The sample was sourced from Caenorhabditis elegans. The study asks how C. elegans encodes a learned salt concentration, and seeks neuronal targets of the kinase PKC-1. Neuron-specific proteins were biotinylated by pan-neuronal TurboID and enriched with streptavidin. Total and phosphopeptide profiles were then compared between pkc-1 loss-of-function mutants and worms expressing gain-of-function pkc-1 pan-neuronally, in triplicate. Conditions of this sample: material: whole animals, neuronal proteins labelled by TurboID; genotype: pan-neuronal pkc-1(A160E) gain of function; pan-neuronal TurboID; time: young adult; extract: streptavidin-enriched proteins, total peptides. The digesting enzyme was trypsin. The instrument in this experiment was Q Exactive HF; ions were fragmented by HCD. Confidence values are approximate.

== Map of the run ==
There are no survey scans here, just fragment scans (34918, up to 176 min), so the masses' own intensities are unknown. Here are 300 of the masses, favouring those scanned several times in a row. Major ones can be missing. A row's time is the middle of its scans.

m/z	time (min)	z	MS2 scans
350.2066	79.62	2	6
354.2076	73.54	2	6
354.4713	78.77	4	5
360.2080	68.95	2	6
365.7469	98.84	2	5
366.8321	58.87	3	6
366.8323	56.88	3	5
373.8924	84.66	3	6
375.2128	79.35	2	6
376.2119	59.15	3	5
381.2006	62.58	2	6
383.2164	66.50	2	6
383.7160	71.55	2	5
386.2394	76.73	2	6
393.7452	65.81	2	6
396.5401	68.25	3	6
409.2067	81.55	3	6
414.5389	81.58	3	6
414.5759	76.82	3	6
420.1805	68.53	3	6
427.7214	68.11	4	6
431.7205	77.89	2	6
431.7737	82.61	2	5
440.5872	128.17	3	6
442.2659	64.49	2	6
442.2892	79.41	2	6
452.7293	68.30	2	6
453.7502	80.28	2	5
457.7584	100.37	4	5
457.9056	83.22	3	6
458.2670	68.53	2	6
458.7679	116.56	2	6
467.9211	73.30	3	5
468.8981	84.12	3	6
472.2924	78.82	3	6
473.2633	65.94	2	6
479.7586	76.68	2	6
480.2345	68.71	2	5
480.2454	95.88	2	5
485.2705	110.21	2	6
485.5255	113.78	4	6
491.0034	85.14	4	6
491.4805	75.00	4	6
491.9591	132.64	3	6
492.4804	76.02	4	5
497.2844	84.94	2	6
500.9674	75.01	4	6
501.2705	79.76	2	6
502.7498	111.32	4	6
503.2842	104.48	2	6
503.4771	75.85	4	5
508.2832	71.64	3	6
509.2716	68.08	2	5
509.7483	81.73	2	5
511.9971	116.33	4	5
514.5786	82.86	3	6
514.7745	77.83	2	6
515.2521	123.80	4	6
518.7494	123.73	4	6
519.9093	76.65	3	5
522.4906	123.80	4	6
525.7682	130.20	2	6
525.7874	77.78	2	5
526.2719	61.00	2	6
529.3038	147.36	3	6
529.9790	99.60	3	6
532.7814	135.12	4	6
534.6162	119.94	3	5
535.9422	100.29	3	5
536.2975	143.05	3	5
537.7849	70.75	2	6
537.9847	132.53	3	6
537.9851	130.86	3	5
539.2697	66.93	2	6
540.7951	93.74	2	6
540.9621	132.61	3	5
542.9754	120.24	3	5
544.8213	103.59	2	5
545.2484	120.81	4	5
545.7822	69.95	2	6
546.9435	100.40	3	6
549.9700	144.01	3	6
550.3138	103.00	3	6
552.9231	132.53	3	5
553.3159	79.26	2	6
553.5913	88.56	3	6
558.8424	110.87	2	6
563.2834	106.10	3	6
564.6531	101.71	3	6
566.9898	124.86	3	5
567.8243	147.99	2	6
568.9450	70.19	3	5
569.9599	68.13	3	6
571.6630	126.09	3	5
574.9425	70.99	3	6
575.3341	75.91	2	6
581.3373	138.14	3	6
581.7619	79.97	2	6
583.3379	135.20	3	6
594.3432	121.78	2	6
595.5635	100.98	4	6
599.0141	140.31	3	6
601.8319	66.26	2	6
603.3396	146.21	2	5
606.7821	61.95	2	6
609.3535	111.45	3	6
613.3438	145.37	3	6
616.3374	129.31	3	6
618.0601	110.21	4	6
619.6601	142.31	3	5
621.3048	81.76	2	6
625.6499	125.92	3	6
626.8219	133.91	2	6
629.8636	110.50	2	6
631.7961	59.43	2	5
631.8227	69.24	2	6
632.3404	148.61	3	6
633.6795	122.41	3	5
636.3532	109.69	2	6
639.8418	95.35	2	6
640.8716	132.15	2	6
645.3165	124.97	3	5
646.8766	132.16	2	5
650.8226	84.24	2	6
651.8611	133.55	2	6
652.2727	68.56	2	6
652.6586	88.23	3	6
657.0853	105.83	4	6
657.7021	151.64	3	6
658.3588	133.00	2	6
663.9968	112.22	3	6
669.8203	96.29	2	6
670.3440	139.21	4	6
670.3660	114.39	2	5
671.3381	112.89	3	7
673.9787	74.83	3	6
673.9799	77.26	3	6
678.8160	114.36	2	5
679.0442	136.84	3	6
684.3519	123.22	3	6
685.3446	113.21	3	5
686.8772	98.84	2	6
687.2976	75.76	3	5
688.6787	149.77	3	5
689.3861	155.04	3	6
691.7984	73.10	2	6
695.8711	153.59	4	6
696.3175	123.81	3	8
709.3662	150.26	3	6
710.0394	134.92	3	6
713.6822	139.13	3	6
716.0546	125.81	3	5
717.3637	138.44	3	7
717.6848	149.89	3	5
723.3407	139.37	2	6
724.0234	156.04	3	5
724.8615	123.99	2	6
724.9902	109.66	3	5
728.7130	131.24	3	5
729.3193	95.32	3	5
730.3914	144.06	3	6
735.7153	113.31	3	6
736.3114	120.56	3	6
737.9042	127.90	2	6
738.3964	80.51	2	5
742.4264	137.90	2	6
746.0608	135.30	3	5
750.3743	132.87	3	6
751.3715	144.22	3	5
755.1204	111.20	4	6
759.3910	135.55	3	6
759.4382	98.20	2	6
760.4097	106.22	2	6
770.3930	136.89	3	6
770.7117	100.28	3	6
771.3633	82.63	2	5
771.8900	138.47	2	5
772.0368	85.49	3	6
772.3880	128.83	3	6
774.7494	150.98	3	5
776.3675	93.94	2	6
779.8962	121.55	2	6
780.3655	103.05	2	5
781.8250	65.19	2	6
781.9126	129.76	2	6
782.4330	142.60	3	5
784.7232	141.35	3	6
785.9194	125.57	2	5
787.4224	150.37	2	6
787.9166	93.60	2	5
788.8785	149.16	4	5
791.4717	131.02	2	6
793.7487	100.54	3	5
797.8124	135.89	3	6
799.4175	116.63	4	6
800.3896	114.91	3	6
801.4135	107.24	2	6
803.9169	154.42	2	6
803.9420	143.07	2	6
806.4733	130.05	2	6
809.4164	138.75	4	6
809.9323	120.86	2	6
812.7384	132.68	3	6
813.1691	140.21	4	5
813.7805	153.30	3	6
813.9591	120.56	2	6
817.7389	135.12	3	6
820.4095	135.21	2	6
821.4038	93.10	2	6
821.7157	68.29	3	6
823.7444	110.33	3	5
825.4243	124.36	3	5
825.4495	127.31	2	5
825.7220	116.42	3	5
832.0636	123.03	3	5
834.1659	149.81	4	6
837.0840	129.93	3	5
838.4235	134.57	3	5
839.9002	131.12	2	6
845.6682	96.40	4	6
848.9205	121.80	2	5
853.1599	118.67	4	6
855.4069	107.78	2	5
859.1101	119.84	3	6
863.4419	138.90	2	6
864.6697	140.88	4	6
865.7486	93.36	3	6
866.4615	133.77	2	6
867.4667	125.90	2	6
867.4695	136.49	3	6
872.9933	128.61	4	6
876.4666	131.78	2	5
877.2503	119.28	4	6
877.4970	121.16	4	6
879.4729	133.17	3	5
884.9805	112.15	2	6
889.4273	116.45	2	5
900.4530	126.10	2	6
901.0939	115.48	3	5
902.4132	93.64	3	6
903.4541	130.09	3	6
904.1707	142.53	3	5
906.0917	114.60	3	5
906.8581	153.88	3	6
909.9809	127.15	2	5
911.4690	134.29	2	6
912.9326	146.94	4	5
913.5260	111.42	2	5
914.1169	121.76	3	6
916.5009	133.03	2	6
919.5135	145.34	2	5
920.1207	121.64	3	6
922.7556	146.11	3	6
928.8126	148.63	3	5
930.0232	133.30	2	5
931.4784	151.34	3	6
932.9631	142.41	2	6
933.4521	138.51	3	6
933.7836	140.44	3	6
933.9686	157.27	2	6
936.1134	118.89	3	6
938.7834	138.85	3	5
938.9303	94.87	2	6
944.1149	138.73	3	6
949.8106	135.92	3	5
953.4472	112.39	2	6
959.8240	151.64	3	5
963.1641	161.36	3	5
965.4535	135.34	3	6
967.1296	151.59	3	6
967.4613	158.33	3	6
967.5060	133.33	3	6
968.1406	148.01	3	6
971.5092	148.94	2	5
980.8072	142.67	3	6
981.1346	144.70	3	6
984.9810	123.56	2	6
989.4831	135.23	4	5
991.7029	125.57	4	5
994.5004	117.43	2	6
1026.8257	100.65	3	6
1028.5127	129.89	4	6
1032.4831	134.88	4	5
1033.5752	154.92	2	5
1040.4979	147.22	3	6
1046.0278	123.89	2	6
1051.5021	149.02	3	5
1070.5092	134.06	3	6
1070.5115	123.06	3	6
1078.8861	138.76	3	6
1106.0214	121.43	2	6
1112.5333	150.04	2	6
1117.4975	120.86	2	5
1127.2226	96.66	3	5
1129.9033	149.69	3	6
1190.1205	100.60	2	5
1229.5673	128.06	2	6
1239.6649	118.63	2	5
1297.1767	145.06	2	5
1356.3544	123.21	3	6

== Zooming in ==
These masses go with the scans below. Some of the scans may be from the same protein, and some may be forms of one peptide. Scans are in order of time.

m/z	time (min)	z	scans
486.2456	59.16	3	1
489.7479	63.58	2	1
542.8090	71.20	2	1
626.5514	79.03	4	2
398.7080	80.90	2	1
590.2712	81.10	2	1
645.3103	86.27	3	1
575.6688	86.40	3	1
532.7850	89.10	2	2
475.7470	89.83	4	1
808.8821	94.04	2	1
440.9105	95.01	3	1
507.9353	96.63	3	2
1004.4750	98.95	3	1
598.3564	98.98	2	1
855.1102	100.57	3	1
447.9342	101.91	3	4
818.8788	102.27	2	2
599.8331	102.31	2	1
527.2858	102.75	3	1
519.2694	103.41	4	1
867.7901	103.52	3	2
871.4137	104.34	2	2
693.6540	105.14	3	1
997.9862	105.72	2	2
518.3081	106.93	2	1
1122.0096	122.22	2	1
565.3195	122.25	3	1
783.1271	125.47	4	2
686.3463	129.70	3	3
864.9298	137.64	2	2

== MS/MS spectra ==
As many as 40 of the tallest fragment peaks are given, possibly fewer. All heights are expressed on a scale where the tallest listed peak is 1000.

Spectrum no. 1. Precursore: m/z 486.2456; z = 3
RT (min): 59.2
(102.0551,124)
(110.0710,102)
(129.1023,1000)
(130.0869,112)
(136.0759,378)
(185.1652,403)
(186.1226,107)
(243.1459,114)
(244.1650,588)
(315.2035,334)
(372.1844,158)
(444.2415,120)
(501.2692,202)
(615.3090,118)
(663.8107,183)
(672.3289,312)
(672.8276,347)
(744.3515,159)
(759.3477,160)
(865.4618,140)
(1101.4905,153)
Top hit: IGGKEEVNEGEAPK
Confidence: 0.99
Protein: Actin-related protein 4 (swsn-6, Q9N4N4)
Peak assignments:
mz,ion
129.1023,y1-H2O
244.1650,y2
672.8276,y13(2+) M+1
315.2035,y3
672.3289,y13(2+)
501.2692,y5
663.8107,y13-NH3(2+)
744.3515,y7
1101.4905,y10
102.0551,immonium E
444.2415,y4
615.3090,y11(2+)
243.1459,int(GGK)
130.0869,y1-NH3
186.1226,int(GK)

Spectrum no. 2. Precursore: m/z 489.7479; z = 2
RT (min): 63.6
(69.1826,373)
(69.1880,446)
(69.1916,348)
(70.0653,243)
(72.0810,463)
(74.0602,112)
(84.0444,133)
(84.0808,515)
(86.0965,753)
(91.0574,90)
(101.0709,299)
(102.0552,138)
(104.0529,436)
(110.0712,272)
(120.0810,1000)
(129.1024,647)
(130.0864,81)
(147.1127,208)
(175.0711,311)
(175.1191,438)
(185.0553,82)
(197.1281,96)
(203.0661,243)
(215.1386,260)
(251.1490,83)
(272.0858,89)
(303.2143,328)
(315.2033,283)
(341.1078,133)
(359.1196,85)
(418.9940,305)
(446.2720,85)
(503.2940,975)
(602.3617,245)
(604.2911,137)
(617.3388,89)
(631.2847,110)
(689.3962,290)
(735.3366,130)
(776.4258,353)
Top hit: DSSSVGALSR
Confidence: 0.95
Protein: Spectrin beta chain (unc-70, E0AHA7)
Peak assignments:
mz,ion
503.2940,y5
86.0965,immonium L/I
72.0810,immonium V
175.1191,y1
776.4258,y8
175.0711,a2
689.3962,y7
602.3617,y6
203.0661,b2
272.0858,b3-H2O
446.2720,y4
359.1196,b4-H2O
185.0553,b2-H2O

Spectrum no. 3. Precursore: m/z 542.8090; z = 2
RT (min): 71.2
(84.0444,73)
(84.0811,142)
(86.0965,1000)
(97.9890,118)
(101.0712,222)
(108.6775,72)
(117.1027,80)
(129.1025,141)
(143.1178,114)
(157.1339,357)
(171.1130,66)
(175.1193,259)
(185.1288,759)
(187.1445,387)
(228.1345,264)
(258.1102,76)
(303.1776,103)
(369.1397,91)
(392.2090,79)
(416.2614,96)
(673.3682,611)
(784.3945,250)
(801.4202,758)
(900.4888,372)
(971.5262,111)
Top hit: LAVQEQLQR
Confidence: 0.99
Protein: Spectrin beta chain (unc-70, E0AHA7)
Peak assignments:
mz,ion
86.0965,immonium L/I
185.1288,b2
801.4202,y6
673.3682,y5
900.4888,y7
157.1339,a2
228.1345,int(VQ)
175.1193,y1
784.3945,y6-NH3
101.0712,immonium Q
143.1178,int(AV-CO)
971.5262,y8
303.1776,y2
416.2614,y3
392.2090,y6-H2O(2+)
258.1102,int(QE)
84.0444,immonium E-H2O
171.1130,int(AV)

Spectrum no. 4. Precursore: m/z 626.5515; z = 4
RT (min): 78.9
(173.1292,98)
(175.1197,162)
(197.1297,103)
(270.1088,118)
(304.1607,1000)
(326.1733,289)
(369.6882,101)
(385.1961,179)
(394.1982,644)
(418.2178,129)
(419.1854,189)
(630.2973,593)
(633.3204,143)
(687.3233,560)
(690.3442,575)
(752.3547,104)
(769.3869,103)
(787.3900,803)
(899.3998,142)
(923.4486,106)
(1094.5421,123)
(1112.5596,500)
Top hit: FRNPDGPDGSGYKPVEPGTIDER
Confidence: 0.99
Protein: Spectrin beta chain (unc-70, E0AHA7)
Peak assignments:
mz,ion
304.1607,y2
787.3900,y7
394.1982,y7(2+)
630.2973,b5
690.3442,y6
687.3233,b6
1112.5596,y10
326.1733,int(PVE)
419.1854,y3
385.1961,y7-H2O(2+)
175.1197,y1
633.3204,y5
899.3998,b8
418.2178,b3
1094.5421,y10-H2O
270.1088,int(PDG)
769.3869,y7-H2O
197.1297,int(PV)

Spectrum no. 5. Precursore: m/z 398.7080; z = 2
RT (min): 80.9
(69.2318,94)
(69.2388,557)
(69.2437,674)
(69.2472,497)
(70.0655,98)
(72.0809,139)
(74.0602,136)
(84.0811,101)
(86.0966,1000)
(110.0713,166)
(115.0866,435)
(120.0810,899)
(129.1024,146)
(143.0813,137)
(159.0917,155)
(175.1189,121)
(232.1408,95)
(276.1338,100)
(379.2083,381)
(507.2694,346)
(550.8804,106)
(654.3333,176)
Top hit: AAFQFGR
Confidence: 0.99
Protein: Spectrin beta chain (unc-70, E0AHA7)
Peak assignments:
mz,ion
120.0810,immonium F
115.0866,a2
379.2083,y3
507.2694,y4
654.3333,y5
143.0813,b2
175.1189,y1
232.1408,y2

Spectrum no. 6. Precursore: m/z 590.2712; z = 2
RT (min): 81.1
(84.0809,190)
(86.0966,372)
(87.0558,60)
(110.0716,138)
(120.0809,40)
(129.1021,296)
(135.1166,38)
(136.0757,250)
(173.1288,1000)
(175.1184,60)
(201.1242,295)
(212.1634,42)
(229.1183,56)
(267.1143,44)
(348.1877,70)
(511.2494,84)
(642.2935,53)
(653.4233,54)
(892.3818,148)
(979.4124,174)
Top hit: SLSSYMYSNK
Confidence: 0.99
Protein: Uncharacterized protein (CELE_ZK1058.9, C9IY21)
Peak assignments:
mz,ion
173.1288,a2
86.0966,immonium L/I
129.1021,y1-H2O
201.1242,b2
136.0757,immonium Y
84.0809,immonium K-NH3
979.4124,y8
892.3818,y7
511.2494,y4
348.1877,y3
87.0558,immonium N
642.2935,y5

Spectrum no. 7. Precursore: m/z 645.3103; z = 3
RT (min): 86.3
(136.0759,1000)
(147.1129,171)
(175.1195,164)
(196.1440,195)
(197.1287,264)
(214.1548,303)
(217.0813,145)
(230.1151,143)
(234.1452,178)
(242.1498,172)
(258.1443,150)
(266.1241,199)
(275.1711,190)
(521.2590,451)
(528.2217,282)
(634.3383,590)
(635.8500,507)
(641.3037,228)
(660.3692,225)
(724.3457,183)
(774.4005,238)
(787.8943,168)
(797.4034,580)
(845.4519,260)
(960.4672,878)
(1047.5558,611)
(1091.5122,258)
Top hit: HQDFITTMDANDEKIR
Confidence: 0.99
Protein: Spectrin beta chain (unc-70, E0AHA7)
Peak assignments:
mz,ion
960.4672,y8
528.2217,b4
845.4519,y7
1091.5122,y9
774.4005,y6
641.3037,b5
660.3692,y5
266.1241,b2
724.3457,b6-H2O
175.1195,y1

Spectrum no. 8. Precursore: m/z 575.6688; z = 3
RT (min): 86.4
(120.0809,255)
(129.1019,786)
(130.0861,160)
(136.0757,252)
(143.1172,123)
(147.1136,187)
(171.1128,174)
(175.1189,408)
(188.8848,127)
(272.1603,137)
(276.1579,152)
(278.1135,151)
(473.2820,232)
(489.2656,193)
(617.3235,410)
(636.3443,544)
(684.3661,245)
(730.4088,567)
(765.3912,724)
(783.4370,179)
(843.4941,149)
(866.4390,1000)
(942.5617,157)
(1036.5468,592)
Top hit: SKVPANSVVLLQGGVEK
Confidence: 0.99
Protein: Xaa-Pro dipeptidase (CELE_K12C11.1, O44995)
Peak assignments:
mz,ion
129.1019,y1-H2O
730.4088,y7
617.3235,y6
684.3661,b7
489.2656,y5
147.1136,y1
783.4370,b8
130.0861,y1-NH3
942.5617,y9
276.1579,y2
843.4941,y8
Probable second peptide in the scan: LGLTEYQAVR/2 at m/z 575.32, with b2 171.1128, y1 175.1189, y4 473.2820, y5 636.3443, y6 765.3912, y7 866.4390, y9 1036.5468

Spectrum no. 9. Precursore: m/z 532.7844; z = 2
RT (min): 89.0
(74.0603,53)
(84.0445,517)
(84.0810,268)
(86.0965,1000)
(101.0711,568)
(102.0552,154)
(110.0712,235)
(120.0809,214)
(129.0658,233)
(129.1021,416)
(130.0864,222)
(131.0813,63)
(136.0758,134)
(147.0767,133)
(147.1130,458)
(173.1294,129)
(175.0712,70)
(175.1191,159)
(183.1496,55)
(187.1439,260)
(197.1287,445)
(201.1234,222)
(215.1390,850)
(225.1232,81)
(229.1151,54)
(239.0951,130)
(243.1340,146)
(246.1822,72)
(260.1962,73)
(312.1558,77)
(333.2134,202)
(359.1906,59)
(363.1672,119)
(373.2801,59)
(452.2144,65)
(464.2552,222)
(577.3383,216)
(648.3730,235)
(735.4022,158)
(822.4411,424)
Top hit: ELSSALMSVK
Confidence: 0.99
Protein: Suppressor/enhancer of lin-12 protein 9 (sel-9, O17528)
Peak assignments:
mz,ion
86.0965,immonium L/I
215.1390,a2
84.0445,immonium E-H2O
147.1130,y1
822.4411,y8
129.1021,y1-H2O
84.0810,immonium K-NH3
648.3730,y6
201.1234,int(LS)
464.2552,y4
130.0864,y1-NH3
577.3383,y5
333.2134,y3
735.4022,y7
102.0552,a1
243.1340,b2
147.0767,int(SS-CO)
173.1294,int(LS-CO)
225.1232,b2-H2O
312.1558,b3-H2O
246.1822,y2
175.0712,int(SS)
359.1906,int(LSSA)

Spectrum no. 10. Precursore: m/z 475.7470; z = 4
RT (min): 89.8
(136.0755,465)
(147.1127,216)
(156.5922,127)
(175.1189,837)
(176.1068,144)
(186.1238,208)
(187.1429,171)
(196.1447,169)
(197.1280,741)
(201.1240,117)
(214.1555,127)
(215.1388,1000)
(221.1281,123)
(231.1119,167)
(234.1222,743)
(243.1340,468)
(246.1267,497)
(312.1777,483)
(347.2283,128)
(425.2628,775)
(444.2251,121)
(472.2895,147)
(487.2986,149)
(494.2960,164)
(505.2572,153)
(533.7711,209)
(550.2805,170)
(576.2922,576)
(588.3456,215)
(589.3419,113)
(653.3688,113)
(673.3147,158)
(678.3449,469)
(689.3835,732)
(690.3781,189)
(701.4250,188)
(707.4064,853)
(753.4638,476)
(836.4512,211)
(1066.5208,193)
Top hit: QLLNVEHPNSDDILHR
Confidence: 0.90
Protein: Spectrin beta chain (unc-70, E0AHA7)
Peak assignments:
mz,ion
175.1189,y1
425.2628,y3
312.1777,y2
533.7711,y9(2+)
1066.5208,y9
673.3147,b12-NH3(2+)
214.1555,a2
156.5922,y2(2+)
653.3688,y5
Probable second peptide in the scan: LENVFTVK/2 at m/z 475.27, with y1 147.1127, b2 243.1340, y3 347.2283, y4 494.2960, y6 707.4064, y7 836.4512

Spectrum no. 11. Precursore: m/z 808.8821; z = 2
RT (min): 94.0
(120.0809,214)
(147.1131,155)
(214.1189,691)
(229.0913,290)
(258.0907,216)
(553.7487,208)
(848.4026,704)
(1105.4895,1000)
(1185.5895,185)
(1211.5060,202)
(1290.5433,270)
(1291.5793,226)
Top hit: GGVIGGAPC[Carbamidomethyl]PMALC[Carbamidomethyl]EK
Confidence: 0.90
Protein: Medium-chain acyl-CoA ligase ACSF2, mitochondrial (acs-2, O18693)
Peak assignments:
mz,ion
1105.4895,y9
848.4026,y7
214.1189,b3
258.0907,int(PC[Carbamidomethyl])
147.1131,y1

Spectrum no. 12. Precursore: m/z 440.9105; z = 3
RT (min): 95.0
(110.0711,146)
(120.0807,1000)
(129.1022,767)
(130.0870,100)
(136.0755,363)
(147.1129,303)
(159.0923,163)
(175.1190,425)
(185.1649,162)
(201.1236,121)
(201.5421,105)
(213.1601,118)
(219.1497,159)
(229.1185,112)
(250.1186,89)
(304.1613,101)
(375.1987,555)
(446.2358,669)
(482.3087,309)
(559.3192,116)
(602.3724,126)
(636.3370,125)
Top hit: YKELLDLAAER
Confidence: 0.95
Protein: Spectrin beta chain (unc-70, E0AHA7)
Peak assignments:
mz,ion
446.2358,y4
375.1987,y3
175.1190,y1
136.0755,immonium Y
559.3192,y5
304.1613,y2

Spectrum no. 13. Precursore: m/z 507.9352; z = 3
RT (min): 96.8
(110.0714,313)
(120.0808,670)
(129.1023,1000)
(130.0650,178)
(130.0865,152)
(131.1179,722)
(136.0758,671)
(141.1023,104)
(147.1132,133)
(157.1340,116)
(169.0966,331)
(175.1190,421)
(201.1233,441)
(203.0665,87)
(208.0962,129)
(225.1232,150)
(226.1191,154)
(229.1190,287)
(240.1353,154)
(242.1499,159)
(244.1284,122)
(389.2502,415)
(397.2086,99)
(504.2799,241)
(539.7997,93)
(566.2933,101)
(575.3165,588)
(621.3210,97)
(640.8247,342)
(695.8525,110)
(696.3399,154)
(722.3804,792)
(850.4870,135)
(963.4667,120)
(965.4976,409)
Top hit: LQSDIDKFADTIR
Confidence: 0.99
Protein: Spectrin beta chain (unc-70, E0AHA7)
Peak assignments:
mz,ion
722.3804,y6
120.0808,immonium F
575.3165,y5
201.1233,int(DI-CO)
175.1190,y1
389.2502,y3
965.4976,y8
640.8247,y11(2+)
229.1190,int(DI)
504.2799,y4
242.1499,b2
696.3399,y12-NH3(2+)
225.1232,b2-NH3
850.4870,y7
244.1284,y4-NH3(2+)
695.8525,y12-H2O(2+)
539.7997,y9(2+)
203.0665,int(SD)

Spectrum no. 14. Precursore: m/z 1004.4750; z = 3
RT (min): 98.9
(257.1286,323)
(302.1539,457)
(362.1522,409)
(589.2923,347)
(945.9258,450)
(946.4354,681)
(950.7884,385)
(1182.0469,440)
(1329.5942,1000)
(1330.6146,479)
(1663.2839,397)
Top hit: AVMFTVEITEPHQQAP[Oxidation]GAAANQDAADNAK
Confidence: 0.35
Could also be: something else (confidence 0.65)
Protein: Suppressor/enhancer of lin-12 protein 9 (sel-9, O17528), if the peptide is right
Peak assignments:
mz,ion
1329.5942,y14
946.4354,y9
302.1539,b3
945.9258,y19(2+)
1182.0469,y23(2+)
589.2923,y6

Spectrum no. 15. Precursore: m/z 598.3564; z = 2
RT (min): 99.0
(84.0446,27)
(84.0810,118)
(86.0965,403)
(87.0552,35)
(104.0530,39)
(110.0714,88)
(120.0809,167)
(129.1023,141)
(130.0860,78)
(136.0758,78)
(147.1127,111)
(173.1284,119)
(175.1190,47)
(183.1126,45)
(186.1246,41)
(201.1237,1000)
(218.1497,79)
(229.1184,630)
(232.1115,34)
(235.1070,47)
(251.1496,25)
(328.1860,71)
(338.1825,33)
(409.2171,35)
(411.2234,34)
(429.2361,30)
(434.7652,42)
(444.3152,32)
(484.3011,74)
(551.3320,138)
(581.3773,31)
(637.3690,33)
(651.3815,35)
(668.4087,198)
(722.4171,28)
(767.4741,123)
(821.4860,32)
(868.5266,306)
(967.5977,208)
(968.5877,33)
Top hit: DIVTVSHLLAK
Confidence: 0.99
Protein: Spectrin beta chain (unc-70, E0AHA7)
Peak assignments:
mz,ion
201.1237,a2
229.1184,b2
86.0965,immonium L/I
868.5266,y8
967.5977,y9
668.4087,y6
129.1023,y1-H2O
767.4741,y7
84.0810,immonium K-NH3
147.1127,y1
110.0714,immonium H
218.1497,y2
130.0860,y1-NH3
484.3011,y9(2+)
328.1860,b3
434.7652,y8(2+)
651.3815,y6-NH3
411.2234,b4-H2O
338.1825,int(SHL)
444.3152,y4
581.3773,y5
429.2361,b4
251.1496,int(HL)

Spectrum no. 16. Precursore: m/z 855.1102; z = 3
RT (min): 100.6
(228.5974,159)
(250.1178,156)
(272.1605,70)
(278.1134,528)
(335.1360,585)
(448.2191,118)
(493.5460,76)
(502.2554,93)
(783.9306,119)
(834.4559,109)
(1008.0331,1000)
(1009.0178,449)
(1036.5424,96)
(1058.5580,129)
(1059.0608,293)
Top hit: NYGLTPSYTPPQLTAESRPITTR
Confidence: 0.90
Protein: Uncharacterized protein (CELE_ZK1058.9, C9IY21)
Peak assignments:
mz,ion
1008.0331,y18(2+)
335.1360,b3
278.1134,b2
1059.0608,y19(2+) M+1
250.1178,a2
1058.5580,y19(2+)
783.9306,y14(2+)
448.2191,b4
834.4559,y15(2+)
272.1605,int(GLT)

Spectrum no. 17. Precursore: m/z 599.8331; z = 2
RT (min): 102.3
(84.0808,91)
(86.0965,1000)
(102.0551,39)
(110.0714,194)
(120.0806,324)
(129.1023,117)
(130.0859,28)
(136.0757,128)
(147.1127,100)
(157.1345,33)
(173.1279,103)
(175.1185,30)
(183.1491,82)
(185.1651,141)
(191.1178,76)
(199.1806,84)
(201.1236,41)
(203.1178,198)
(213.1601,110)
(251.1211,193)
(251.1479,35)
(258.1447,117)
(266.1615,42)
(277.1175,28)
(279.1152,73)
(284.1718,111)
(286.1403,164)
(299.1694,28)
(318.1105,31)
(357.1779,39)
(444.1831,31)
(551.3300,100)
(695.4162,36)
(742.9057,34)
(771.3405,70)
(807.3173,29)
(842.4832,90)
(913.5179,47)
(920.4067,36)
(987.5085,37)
Top hit: DGLAFNALIHK
Confidence: 0.99
Protein: Spectrin beta chain (unc-70, E0AHA7)
Peak assignments:
mz,ion
86.0965,immonium L/I
120.0806,immonium F
110.0714,immonium H
286.1403,b3
129.1023,y1-H2O
258.1447,a3
284.1718,y2
147.1127,y1
84.0808,immonium K-NH3
842.4832,y7
913.5179,y8
266.1615,y2-H2O
357.1779,b4
695.4162,y6
251.1479,int(IH)
299.1694,int(NAL)
130.0859,y1-NH3

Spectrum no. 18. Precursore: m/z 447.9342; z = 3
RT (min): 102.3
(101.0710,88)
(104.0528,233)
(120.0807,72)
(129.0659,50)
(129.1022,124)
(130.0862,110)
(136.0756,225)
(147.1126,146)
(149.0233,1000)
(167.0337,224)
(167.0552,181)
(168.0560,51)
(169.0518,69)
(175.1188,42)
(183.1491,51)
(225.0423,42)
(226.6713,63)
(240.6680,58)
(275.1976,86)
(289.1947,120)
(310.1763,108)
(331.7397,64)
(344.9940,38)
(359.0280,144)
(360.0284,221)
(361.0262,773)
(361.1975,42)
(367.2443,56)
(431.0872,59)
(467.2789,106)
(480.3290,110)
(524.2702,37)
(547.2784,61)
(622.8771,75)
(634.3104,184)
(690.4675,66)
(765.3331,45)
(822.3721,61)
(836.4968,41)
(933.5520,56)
Top hit: IPRLLTESERK
Confidence: 0.75
Could also be: something else (confidence 0.25)
Protein: Nuclear receptor corepressor 1 (gei-8, P34333), if the peptide is right
Peak assignments:
mz,ion
147.1126,y1
129.1022,y1-H2O
130.0862,y1-NH3
480.3290,b4
240.6680,b4(2+)
367.2443,b3
183.1491,a2
175.1188,b3-H2O(2+)

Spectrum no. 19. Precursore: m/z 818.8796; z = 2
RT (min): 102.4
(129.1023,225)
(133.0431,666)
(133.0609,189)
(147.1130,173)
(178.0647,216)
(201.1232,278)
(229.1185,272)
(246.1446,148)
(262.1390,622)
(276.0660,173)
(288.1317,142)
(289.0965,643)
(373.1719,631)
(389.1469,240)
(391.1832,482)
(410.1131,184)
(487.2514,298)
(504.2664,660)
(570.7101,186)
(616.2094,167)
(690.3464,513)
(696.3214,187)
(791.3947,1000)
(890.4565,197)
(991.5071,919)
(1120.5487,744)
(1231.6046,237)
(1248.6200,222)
Top hit: IDC[Carbamidomethyl]QETVTWIEDK
Confidence: 0.99
Protein: Spectrin beta chain (unc-70, E0AHA7)
Peak assignments:
mz,ion
791.3947,y6
991.5071,y8
1120.5487,y9
133.0431,immonium C(cam)
504.2664,y4
289.0965,int(C[Carbamidomethyl]Q)
373.1719,y3-H2O
262.1390,y2
690.3464,y5
391.1832,y3
487.2514,y8-H2O(2+)
201.1232,a2
229.1185,b2
389.1469,b3
129.1023,y1-H2O
1248.6200,y10
890.4565,y7
696.3214,y11-NH3(2+)
276.0660,int(DC[Carbamidomethyl])
147.1130,y1

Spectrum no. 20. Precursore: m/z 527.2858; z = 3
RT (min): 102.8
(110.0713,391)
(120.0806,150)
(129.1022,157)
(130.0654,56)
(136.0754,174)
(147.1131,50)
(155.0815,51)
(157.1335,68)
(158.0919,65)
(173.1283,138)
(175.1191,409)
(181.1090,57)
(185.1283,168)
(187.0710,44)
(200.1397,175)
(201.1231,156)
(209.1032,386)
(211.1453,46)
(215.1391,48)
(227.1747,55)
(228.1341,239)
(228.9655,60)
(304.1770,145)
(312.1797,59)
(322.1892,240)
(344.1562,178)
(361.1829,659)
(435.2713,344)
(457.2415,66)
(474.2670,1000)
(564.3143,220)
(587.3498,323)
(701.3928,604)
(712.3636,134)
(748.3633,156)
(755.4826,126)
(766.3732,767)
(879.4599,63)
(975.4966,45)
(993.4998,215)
Top hit: HALLESDINIIGER
Confidence: 0.99
Protein: Spectrin beta chain (unc-70, E0AHA7)
Peak assignments:
mz,ion
474.2670,y4
766.3732,b7
361.1829,y3
701.3928,y6
175.1191,y1
110.0713,immonium H
209.1032,b2
435.2713,b4
587.3498,y5
322.1892,b3
228.1341,int(IN)
564.3143,b5
993.4998,b9
344.1562,y3-NH3
200.1397,int(IN-CO)
185.1283,int(AL)
748.3633,b7-H2O
304.1770,b3-H2O
157.1335,int(AL-CO)
457.2415,y4-NH3
158.0919,y1-NH3
879.4599,b8
181.1090,a2
227.1747,int(LL)
975.4966,b9-H2O
187.0710,int(GE)

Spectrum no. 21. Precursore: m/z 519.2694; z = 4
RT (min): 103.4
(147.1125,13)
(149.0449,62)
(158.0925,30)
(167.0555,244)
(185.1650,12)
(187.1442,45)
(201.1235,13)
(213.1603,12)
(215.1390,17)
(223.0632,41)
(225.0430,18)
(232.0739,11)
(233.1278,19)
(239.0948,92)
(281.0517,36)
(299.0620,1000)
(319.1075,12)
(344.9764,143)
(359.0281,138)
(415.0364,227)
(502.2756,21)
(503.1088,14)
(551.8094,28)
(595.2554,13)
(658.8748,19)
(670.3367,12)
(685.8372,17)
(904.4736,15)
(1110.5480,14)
Top hit: C[Carbamidomethyl]ASYLYTLVVADKDKAEK
Confidence: 0.90
Protein: Large ribosomal subunit protein eL38 (rpl-38, O17570)
Peak assignments:
mz,ion
551.8094,y10(2+)
502.2756,y9(2+)
658.8748,y12(2+)
904.4736,y8
147.1125,y1
595.2554,b5
319.1075,b3
232.0739,b2

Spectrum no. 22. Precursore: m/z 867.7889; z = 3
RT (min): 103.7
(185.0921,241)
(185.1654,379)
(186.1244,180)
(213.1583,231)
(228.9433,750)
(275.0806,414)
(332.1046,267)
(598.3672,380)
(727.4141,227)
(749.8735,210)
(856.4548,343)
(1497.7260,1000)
Top hit: VLTTELVYGKPVDAC[Carbamidomethyl]VEEPQVVR
Confidence: 0.60
Could also be: something else (confidence 0.40)
Protein: Atypical kinase coq-8, mitochondrial (coq-8, Q18486), if the peptide is right
Peak assignments:
mz,ion
1497.7260,y13
598.3672,y5
185.1654,a2
856.4548,y7
213.1583,b2
727.4141,y6
186.1244,int(GK)

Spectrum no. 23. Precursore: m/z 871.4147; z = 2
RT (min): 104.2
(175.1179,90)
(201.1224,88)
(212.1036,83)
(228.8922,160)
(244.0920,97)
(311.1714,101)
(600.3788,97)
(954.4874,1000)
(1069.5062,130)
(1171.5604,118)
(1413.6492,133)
Top hit: VTQDQTDPQYMFLR
Confidence: 0.90
Protein: Spectrin beta chain (unc-70, E0AHA7)
Peak assignments:
mz,ion
954.4874,y7
1413.6492,y11
1069.5062,y8
311.1714,b3-H2O
244.0920,int(QD)
175.1179,y1
201.1224,b2

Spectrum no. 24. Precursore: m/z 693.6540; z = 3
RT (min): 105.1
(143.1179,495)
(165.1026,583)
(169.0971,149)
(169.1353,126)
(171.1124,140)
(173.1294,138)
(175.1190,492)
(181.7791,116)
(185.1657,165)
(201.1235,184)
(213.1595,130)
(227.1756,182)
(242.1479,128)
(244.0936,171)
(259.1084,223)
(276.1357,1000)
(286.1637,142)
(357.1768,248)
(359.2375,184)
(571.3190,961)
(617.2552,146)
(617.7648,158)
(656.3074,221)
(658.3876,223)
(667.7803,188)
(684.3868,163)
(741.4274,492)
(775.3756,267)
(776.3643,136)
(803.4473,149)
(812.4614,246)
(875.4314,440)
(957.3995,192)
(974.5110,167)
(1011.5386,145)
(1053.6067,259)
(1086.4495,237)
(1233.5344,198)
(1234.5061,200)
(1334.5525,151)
Top hit: FQIQDITFEDADNHETR
Confidence: 0.90
Protein: Spectrin beta chain (unc-70, E0AHA7)
Peak assignments:
mz,ion
276.1357,b2
175.1190,y1
357.1768,int(IQD)
1086.4495,y9
259.1084,b2-NH3
656.3074,y5
1233.5344,y10
957.3995,y8
667.7803,y11(2+)
1334.5525,y11
617.2552,y10(2+)
Probable second peptide in the scan: GLNEC[Carbamidomethyl]GIEHSAVAGIPDLAR/3 at m/z 693.68, with b2 171.1124, y3 359.2375, y5 571.3190, y7 741.4274, y8 812.4614

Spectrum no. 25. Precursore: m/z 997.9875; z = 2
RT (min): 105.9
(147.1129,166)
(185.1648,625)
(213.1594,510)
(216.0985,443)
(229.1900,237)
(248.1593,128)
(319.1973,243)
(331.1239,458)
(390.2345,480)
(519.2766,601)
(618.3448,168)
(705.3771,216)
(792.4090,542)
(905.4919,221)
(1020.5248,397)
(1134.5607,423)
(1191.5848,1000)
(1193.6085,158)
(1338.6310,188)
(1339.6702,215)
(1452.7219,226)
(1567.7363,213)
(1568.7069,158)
Top hit: LVSQDNFGNDLSSVEAATK
Confidence: 0.99
Protein: Spectrin beta chain (unc-70, E0AHA7)
Peak assignments:
mz,ion
1191.5848,y12
185.1648,a2
519.2766,y5
792.4090,y8
213.1594,b2
390.2345,y4
331.1239,int(SQD)
216.0985,int(SQ)
1134.5607,y11
1020.5248,y10
319.1973,y3
905.4919,y9
705.3771,y7
618.3448,y6
147.1129,y1
248.1593,y2

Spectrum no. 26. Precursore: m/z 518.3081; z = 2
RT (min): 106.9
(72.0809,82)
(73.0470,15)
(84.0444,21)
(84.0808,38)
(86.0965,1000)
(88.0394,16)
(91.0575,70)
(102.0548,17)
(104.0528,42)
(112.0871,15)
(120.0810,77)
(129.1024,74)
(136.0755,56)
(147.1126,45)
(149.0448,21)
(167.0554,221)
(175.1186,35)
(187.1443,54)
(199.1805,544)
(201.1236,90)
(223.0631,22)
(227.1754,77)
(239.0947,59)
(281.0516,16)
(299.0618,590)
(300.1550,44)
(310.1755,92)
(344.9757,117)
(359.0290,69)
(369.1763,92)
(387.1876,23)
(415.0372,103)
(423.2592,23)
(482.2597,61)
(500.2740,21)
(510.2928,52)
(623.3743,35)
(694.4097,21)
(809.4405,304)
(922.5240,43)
Top hit: LIDALSLYK
Confidence: 0.99
Protein: Spectrin beta chain (unc-70, E0AHA7)
Peak assignments:
mz,ion
86.0965,immonium L/I
199.1805,a2
809.4405,y7
310.1755,y2
201.1236,int(LS)
227.1754,b2
129.1024,y1-H2O
136.0755,immonium Y
510.2928,y4
147.1126,y1
300.1550,int(IDA)
922.5240,y8
84.0808,immonium K-NH3
623.3743,y5
387.1876,int(DALS)
423.2592,y3
694.4097,y6
88.0394,immonium D

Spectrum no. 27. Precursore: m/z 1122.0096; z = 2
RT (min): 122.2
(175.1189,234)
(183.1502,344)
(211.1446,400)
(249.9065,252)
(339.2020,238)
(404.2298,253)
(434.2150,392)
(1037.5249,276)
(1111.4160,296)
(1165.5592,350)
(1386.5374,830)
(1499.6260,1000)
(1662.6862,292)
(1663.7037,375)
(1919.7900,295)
Top hit: LPIGAEYLFQC[Carbamidomethyl]GSEEDMQR
Confidence: 0.90
Protein: Spectrin beta chain (unc-70, E0AHA7)
Peak assignments:
mz,ion
1499.6260,y12
1386.5374,y11
211.1446,b2
434.2150,y3
1663.7037,y13 M+1
183.1502,a2
1111.4160,y9
1919.7900,y16
1662.6862,y13
339.2020,int(PIGA)
175.1189,y1

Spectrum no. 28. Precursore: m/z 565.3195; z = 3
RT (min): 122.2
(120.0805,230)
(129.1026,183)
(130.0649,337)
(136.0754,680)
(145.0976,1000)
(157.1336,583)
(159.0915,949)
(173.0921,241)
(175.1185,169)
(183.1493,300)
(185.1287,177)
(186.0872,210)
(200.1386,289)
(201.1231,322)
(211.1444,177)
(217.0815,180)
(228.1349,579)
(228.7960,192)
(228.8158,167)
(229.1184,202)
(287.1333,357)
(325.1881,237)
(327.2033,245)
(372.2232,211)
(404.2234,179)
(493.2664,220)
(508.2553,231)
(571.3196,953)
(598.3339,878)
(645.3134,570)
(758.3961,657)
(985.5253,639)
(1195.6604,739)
Top hit: TANLVPLNLLHMTTR
Confidence: 0.99
Protein: CYtochrome P450 family (cyp-33c9, O16482)
Peak assignments:
mz,ion
145.0976,a2
598.3339,y10(2+)
1195.6604,y10
758.3961,y6
985.5253,y8
228.1349,int(NL)
645.3134,y5
287.1333,b3
183.1493,int(PL-CO)
200.1386,int(NL-CO)
327.2033,int(NLV)
173.0921,b2
325.1881,int(PLN)
508.2553,y4
493.2664,y8(2+)
186.0872,int(AN)
211.1444,int(PL)
175.1185,y1

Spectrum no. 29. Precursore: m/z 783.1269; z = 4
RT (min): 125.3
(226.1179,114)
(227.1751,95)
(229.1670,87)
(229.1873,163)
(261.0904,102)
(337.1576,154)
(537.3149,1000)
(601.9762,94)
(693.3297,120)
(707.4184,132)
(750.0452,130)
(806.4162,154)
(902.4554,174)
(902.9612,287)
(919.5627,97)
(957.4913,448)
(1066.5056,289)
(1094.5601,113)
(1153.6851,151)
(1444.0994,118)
Top hit: AQHIDQLMEMEPQLEELHPDELENIK
Confidence: 0.90
Protein: Spectrin beta chain (unc-70, E0AHA7)
Peak assignments:
mz,ion
957.4913,y8
1066.5056,b9
902.9612,y15(2+) M+1
902.4554,y15(2+)
337.1576,b3
806.4162,b7
693.3297,b6
1094.5601,y9
601.9762,y15(3+)

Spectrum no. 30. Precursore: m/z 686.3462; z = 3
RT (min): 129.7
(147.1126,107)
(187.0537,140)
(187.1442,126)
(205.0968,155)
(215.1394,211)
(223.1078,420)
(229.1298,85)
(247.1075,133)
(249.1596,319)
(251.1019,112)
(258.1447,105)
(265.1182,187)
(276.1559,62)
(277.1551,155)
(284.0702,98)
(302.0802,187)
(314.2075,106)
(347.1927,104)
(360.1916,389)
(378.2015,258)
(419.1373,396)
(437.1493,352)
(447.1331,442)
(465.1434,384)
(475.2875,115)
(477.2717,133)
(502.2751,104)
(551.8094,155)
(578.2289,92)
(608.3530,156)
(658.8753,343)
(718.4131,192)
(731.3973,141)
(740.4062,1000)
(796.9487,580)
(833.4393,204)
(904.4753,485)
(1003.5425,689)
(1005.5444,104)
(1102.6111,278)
Compared with scan 21, the neutral mass is about 17.03 Da lighter. The peaks in common include that scan's y1, y8, y9(2+), y10(2+) and y12(2+). Moved by the same mass: scan 21's b3 to 302.0802, b5 to 578.2289.
Top hit: C[Pyro-carbamidomethyl]ASYLYTLVVADKDKAEK
Confidence: 0.70
Could also be: something else (confidence 0.30)
Protein: Large ribosomal subunit protein eL38 (rpl-38, O17570), if the peptide is right
Peak assignments:
mz,ion
740.4062,y13(2+)
1003.5425,y9
796.9487,y14(2+)
904.4753,y8
447.1331,b4-H2O
223.1078,int(SY-CO)
360.1916,int(LYT-H2O)
465.1434,b4
437.1493,a4
658.8753,y12(2+)
249.1596,int(YL-CO)
1102.6111,y10
378.2015,int(LYT)
215.1394,int(TL)
833.4393,y7
718.4131,y6
265.1182,int(YT)
302.0802,b3
608.3530,y11(2+)
551.8094,y10(2+)
277.1551,int(YL)
731.3973,y13-H2O(2+)
187.0537,a2
477.2717,int(YTLV)
247.1075,int(YT-H2O)
187.1442,int(TL-CO)
475.2875,y4
251.1019,int(SY)
147.1126,y1
314.2075,int(TLV)
258.1447,y2-H2O
347.1927,y3
502.2751,y9(2+)
284.0702,b3-H2O
578.2289,b5
276.1559,y2

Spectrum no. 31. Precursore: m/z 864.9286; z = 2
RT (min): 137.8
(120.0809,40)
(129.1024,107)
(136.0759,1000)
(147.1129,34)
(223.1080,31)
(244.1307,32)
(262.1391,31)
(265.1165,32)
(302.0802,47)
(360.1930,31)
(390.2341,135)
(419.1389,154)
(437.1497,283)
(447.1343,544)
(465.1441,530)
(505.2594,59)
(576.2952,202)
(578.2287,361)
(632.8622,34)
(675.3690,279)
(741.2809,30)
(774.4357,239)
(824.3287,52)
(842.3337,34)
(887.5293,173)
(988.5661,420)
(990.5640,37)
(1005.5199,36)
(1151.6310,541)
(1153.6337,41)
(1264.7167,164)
Top hit: C[Pyro-carbamidomethyl]ASYLYTLVVADKDK
Confidence: 0.70
Could also be: something else (confidence 0.30)
Protein: Large ribosomal subunit protein eL38 (rpl-38, O17570), if the peptide is right
Peak assignments:
mz,ion
136.0759,immonium Y
447.1343,b4-H2O
1151.6310,y10
465.1441,b4
988.5661,y9
578.2287,b5
437.1497,a4
675.3690,y6
774.4357,y7
576.2952,y5
887.5293,y8
1264.7167,y11
390.2341,y3
129.1024,y1-H2O
505.2594,y4
824.3287,b7-H2O
302.0802,b3
842.3337,b7
147.1129,y1
632.8622,y11(2+)
265.1165,int(YT)
244.1307,y2-H2O
262.1391,y2

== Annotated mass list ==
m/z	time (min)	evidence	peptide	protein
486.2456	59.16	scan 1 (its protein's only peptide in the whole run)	IGGKEEVNEGEAPK	swsn-6 (rests on one peptide)
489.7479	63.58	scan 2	DSSSVGALSR	unc-70
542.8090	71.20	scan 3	LAVQEQLQR	unc-70
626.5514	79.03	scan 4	FRNPDGPDGSGYKPVEPGTIDER	unc-70
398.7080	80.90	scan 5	AAFQFGR	unc-70
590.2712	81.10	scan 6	SLSSYMYSNK	Uncharacterized protein (C9IY21)
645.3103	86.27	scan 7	HQDFITTMDANDEKIR	unc-70
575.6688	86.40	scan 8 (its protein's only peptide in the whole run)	SKVPANSVVLLQGGVEK	Xaa-Pro dipeptidase (O44995) (rests on one peptide)
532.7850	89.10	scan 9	ELSSALMSVK	sel-9
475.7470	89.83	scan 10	QLLNVEHPNSDDILHR	unc-70
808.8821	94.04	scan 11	GGVIGGAPC[Carbamidomethyl]PMALC[Carbamidomethyl]EK	acs-2
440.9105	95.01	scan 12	YKELLDLAAER	unc-70
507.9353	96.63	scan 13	LQSDIDKFADTIR	unc-70
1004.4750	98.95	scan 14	AVMFTVEITEPHQQAP[Oxidation]GAAANQDAADNAK (only a guess)	sel-9, if the peptide is right
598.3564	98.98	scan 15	DIVTVSHLLAK	unc-70
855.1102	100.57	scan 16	NYGLTPSYTPPQLTAESRPITTR	Uncharacterized protein (C9IY21)
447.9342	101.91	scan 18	IPRLLTESERK (uncertain)	gei-8, if the peptide is right
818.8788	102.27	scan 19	IDC[Carbamidomethyl]QETVTWIEDK	unc-70
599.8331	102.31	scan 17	DGLAFNALIHK	unc-70
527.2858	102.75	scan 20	HALLESDINIIGER	unc-70
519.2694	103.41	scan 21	C[Carbamidomethyl]ASYLYTLVVADKDKAEK	rpl-38
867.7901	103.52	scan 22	VLTTELVYGKPVDAC[Carbamidomethyl]VEEPQVVR (uncertain)	coq-8, if the peptide is right
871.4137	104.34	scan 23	VTQDQTDPQYMFLR	unc-70
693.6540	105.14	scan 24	FQIQDITFEDADNHETR	unc-70
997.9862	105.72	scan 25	LVSQDNFGNDLSSVEAATK	unc-70
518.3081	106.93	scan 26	LIDALSLYK	unc-70
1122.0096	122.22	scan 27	LPIGAEYLFQC[Carbamidomethyl]GSEEDMQR	unc-70
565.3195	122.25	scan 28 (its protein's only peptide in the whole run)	TANLVPLNLLHMTTR	cyp-33c9 (rests on one peptide)
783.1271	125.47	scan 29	AQHIDQLMEMEPQLEELHPDELENIK	unc-70
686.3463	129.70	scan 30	C[Pyro-carbamidomethyl]ASYLYTLVVADKDKAEK (uncertain)	rpl-38, if the peptide is right
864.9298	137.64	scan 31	C[Pyro-carbamidomethyl]ASYLYTLVVADKDK (uncertain)	rpl-38, if the peptide is right

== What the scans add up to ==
- Scans 2, 3, 4, 5, 7, 10, 12, 13, 15, 17, 19, 20, 23, 24, 25, 26, 27 and 29: 18 peptides of Spectrin beta chain (unc-70, E0AHA7). These scans cover residues 212-228, 259-269, 499-517, 625-638, 649-671, 679-689, 728-738, 904-912, 973-988, 1021-1033, 1187-1200, 1270-1285, 1492-1517, 1521-1529, 1546-1552, 1696-1708, 1894-1903 and 2266-2284 of its 2326 residues.
- Scans 6 and 16: 2 peptides of Uncharacterized protein (CELE_ZK1058.9, C9IY21). These scans cover residues 217-239 and 262-271 of its 312 residues.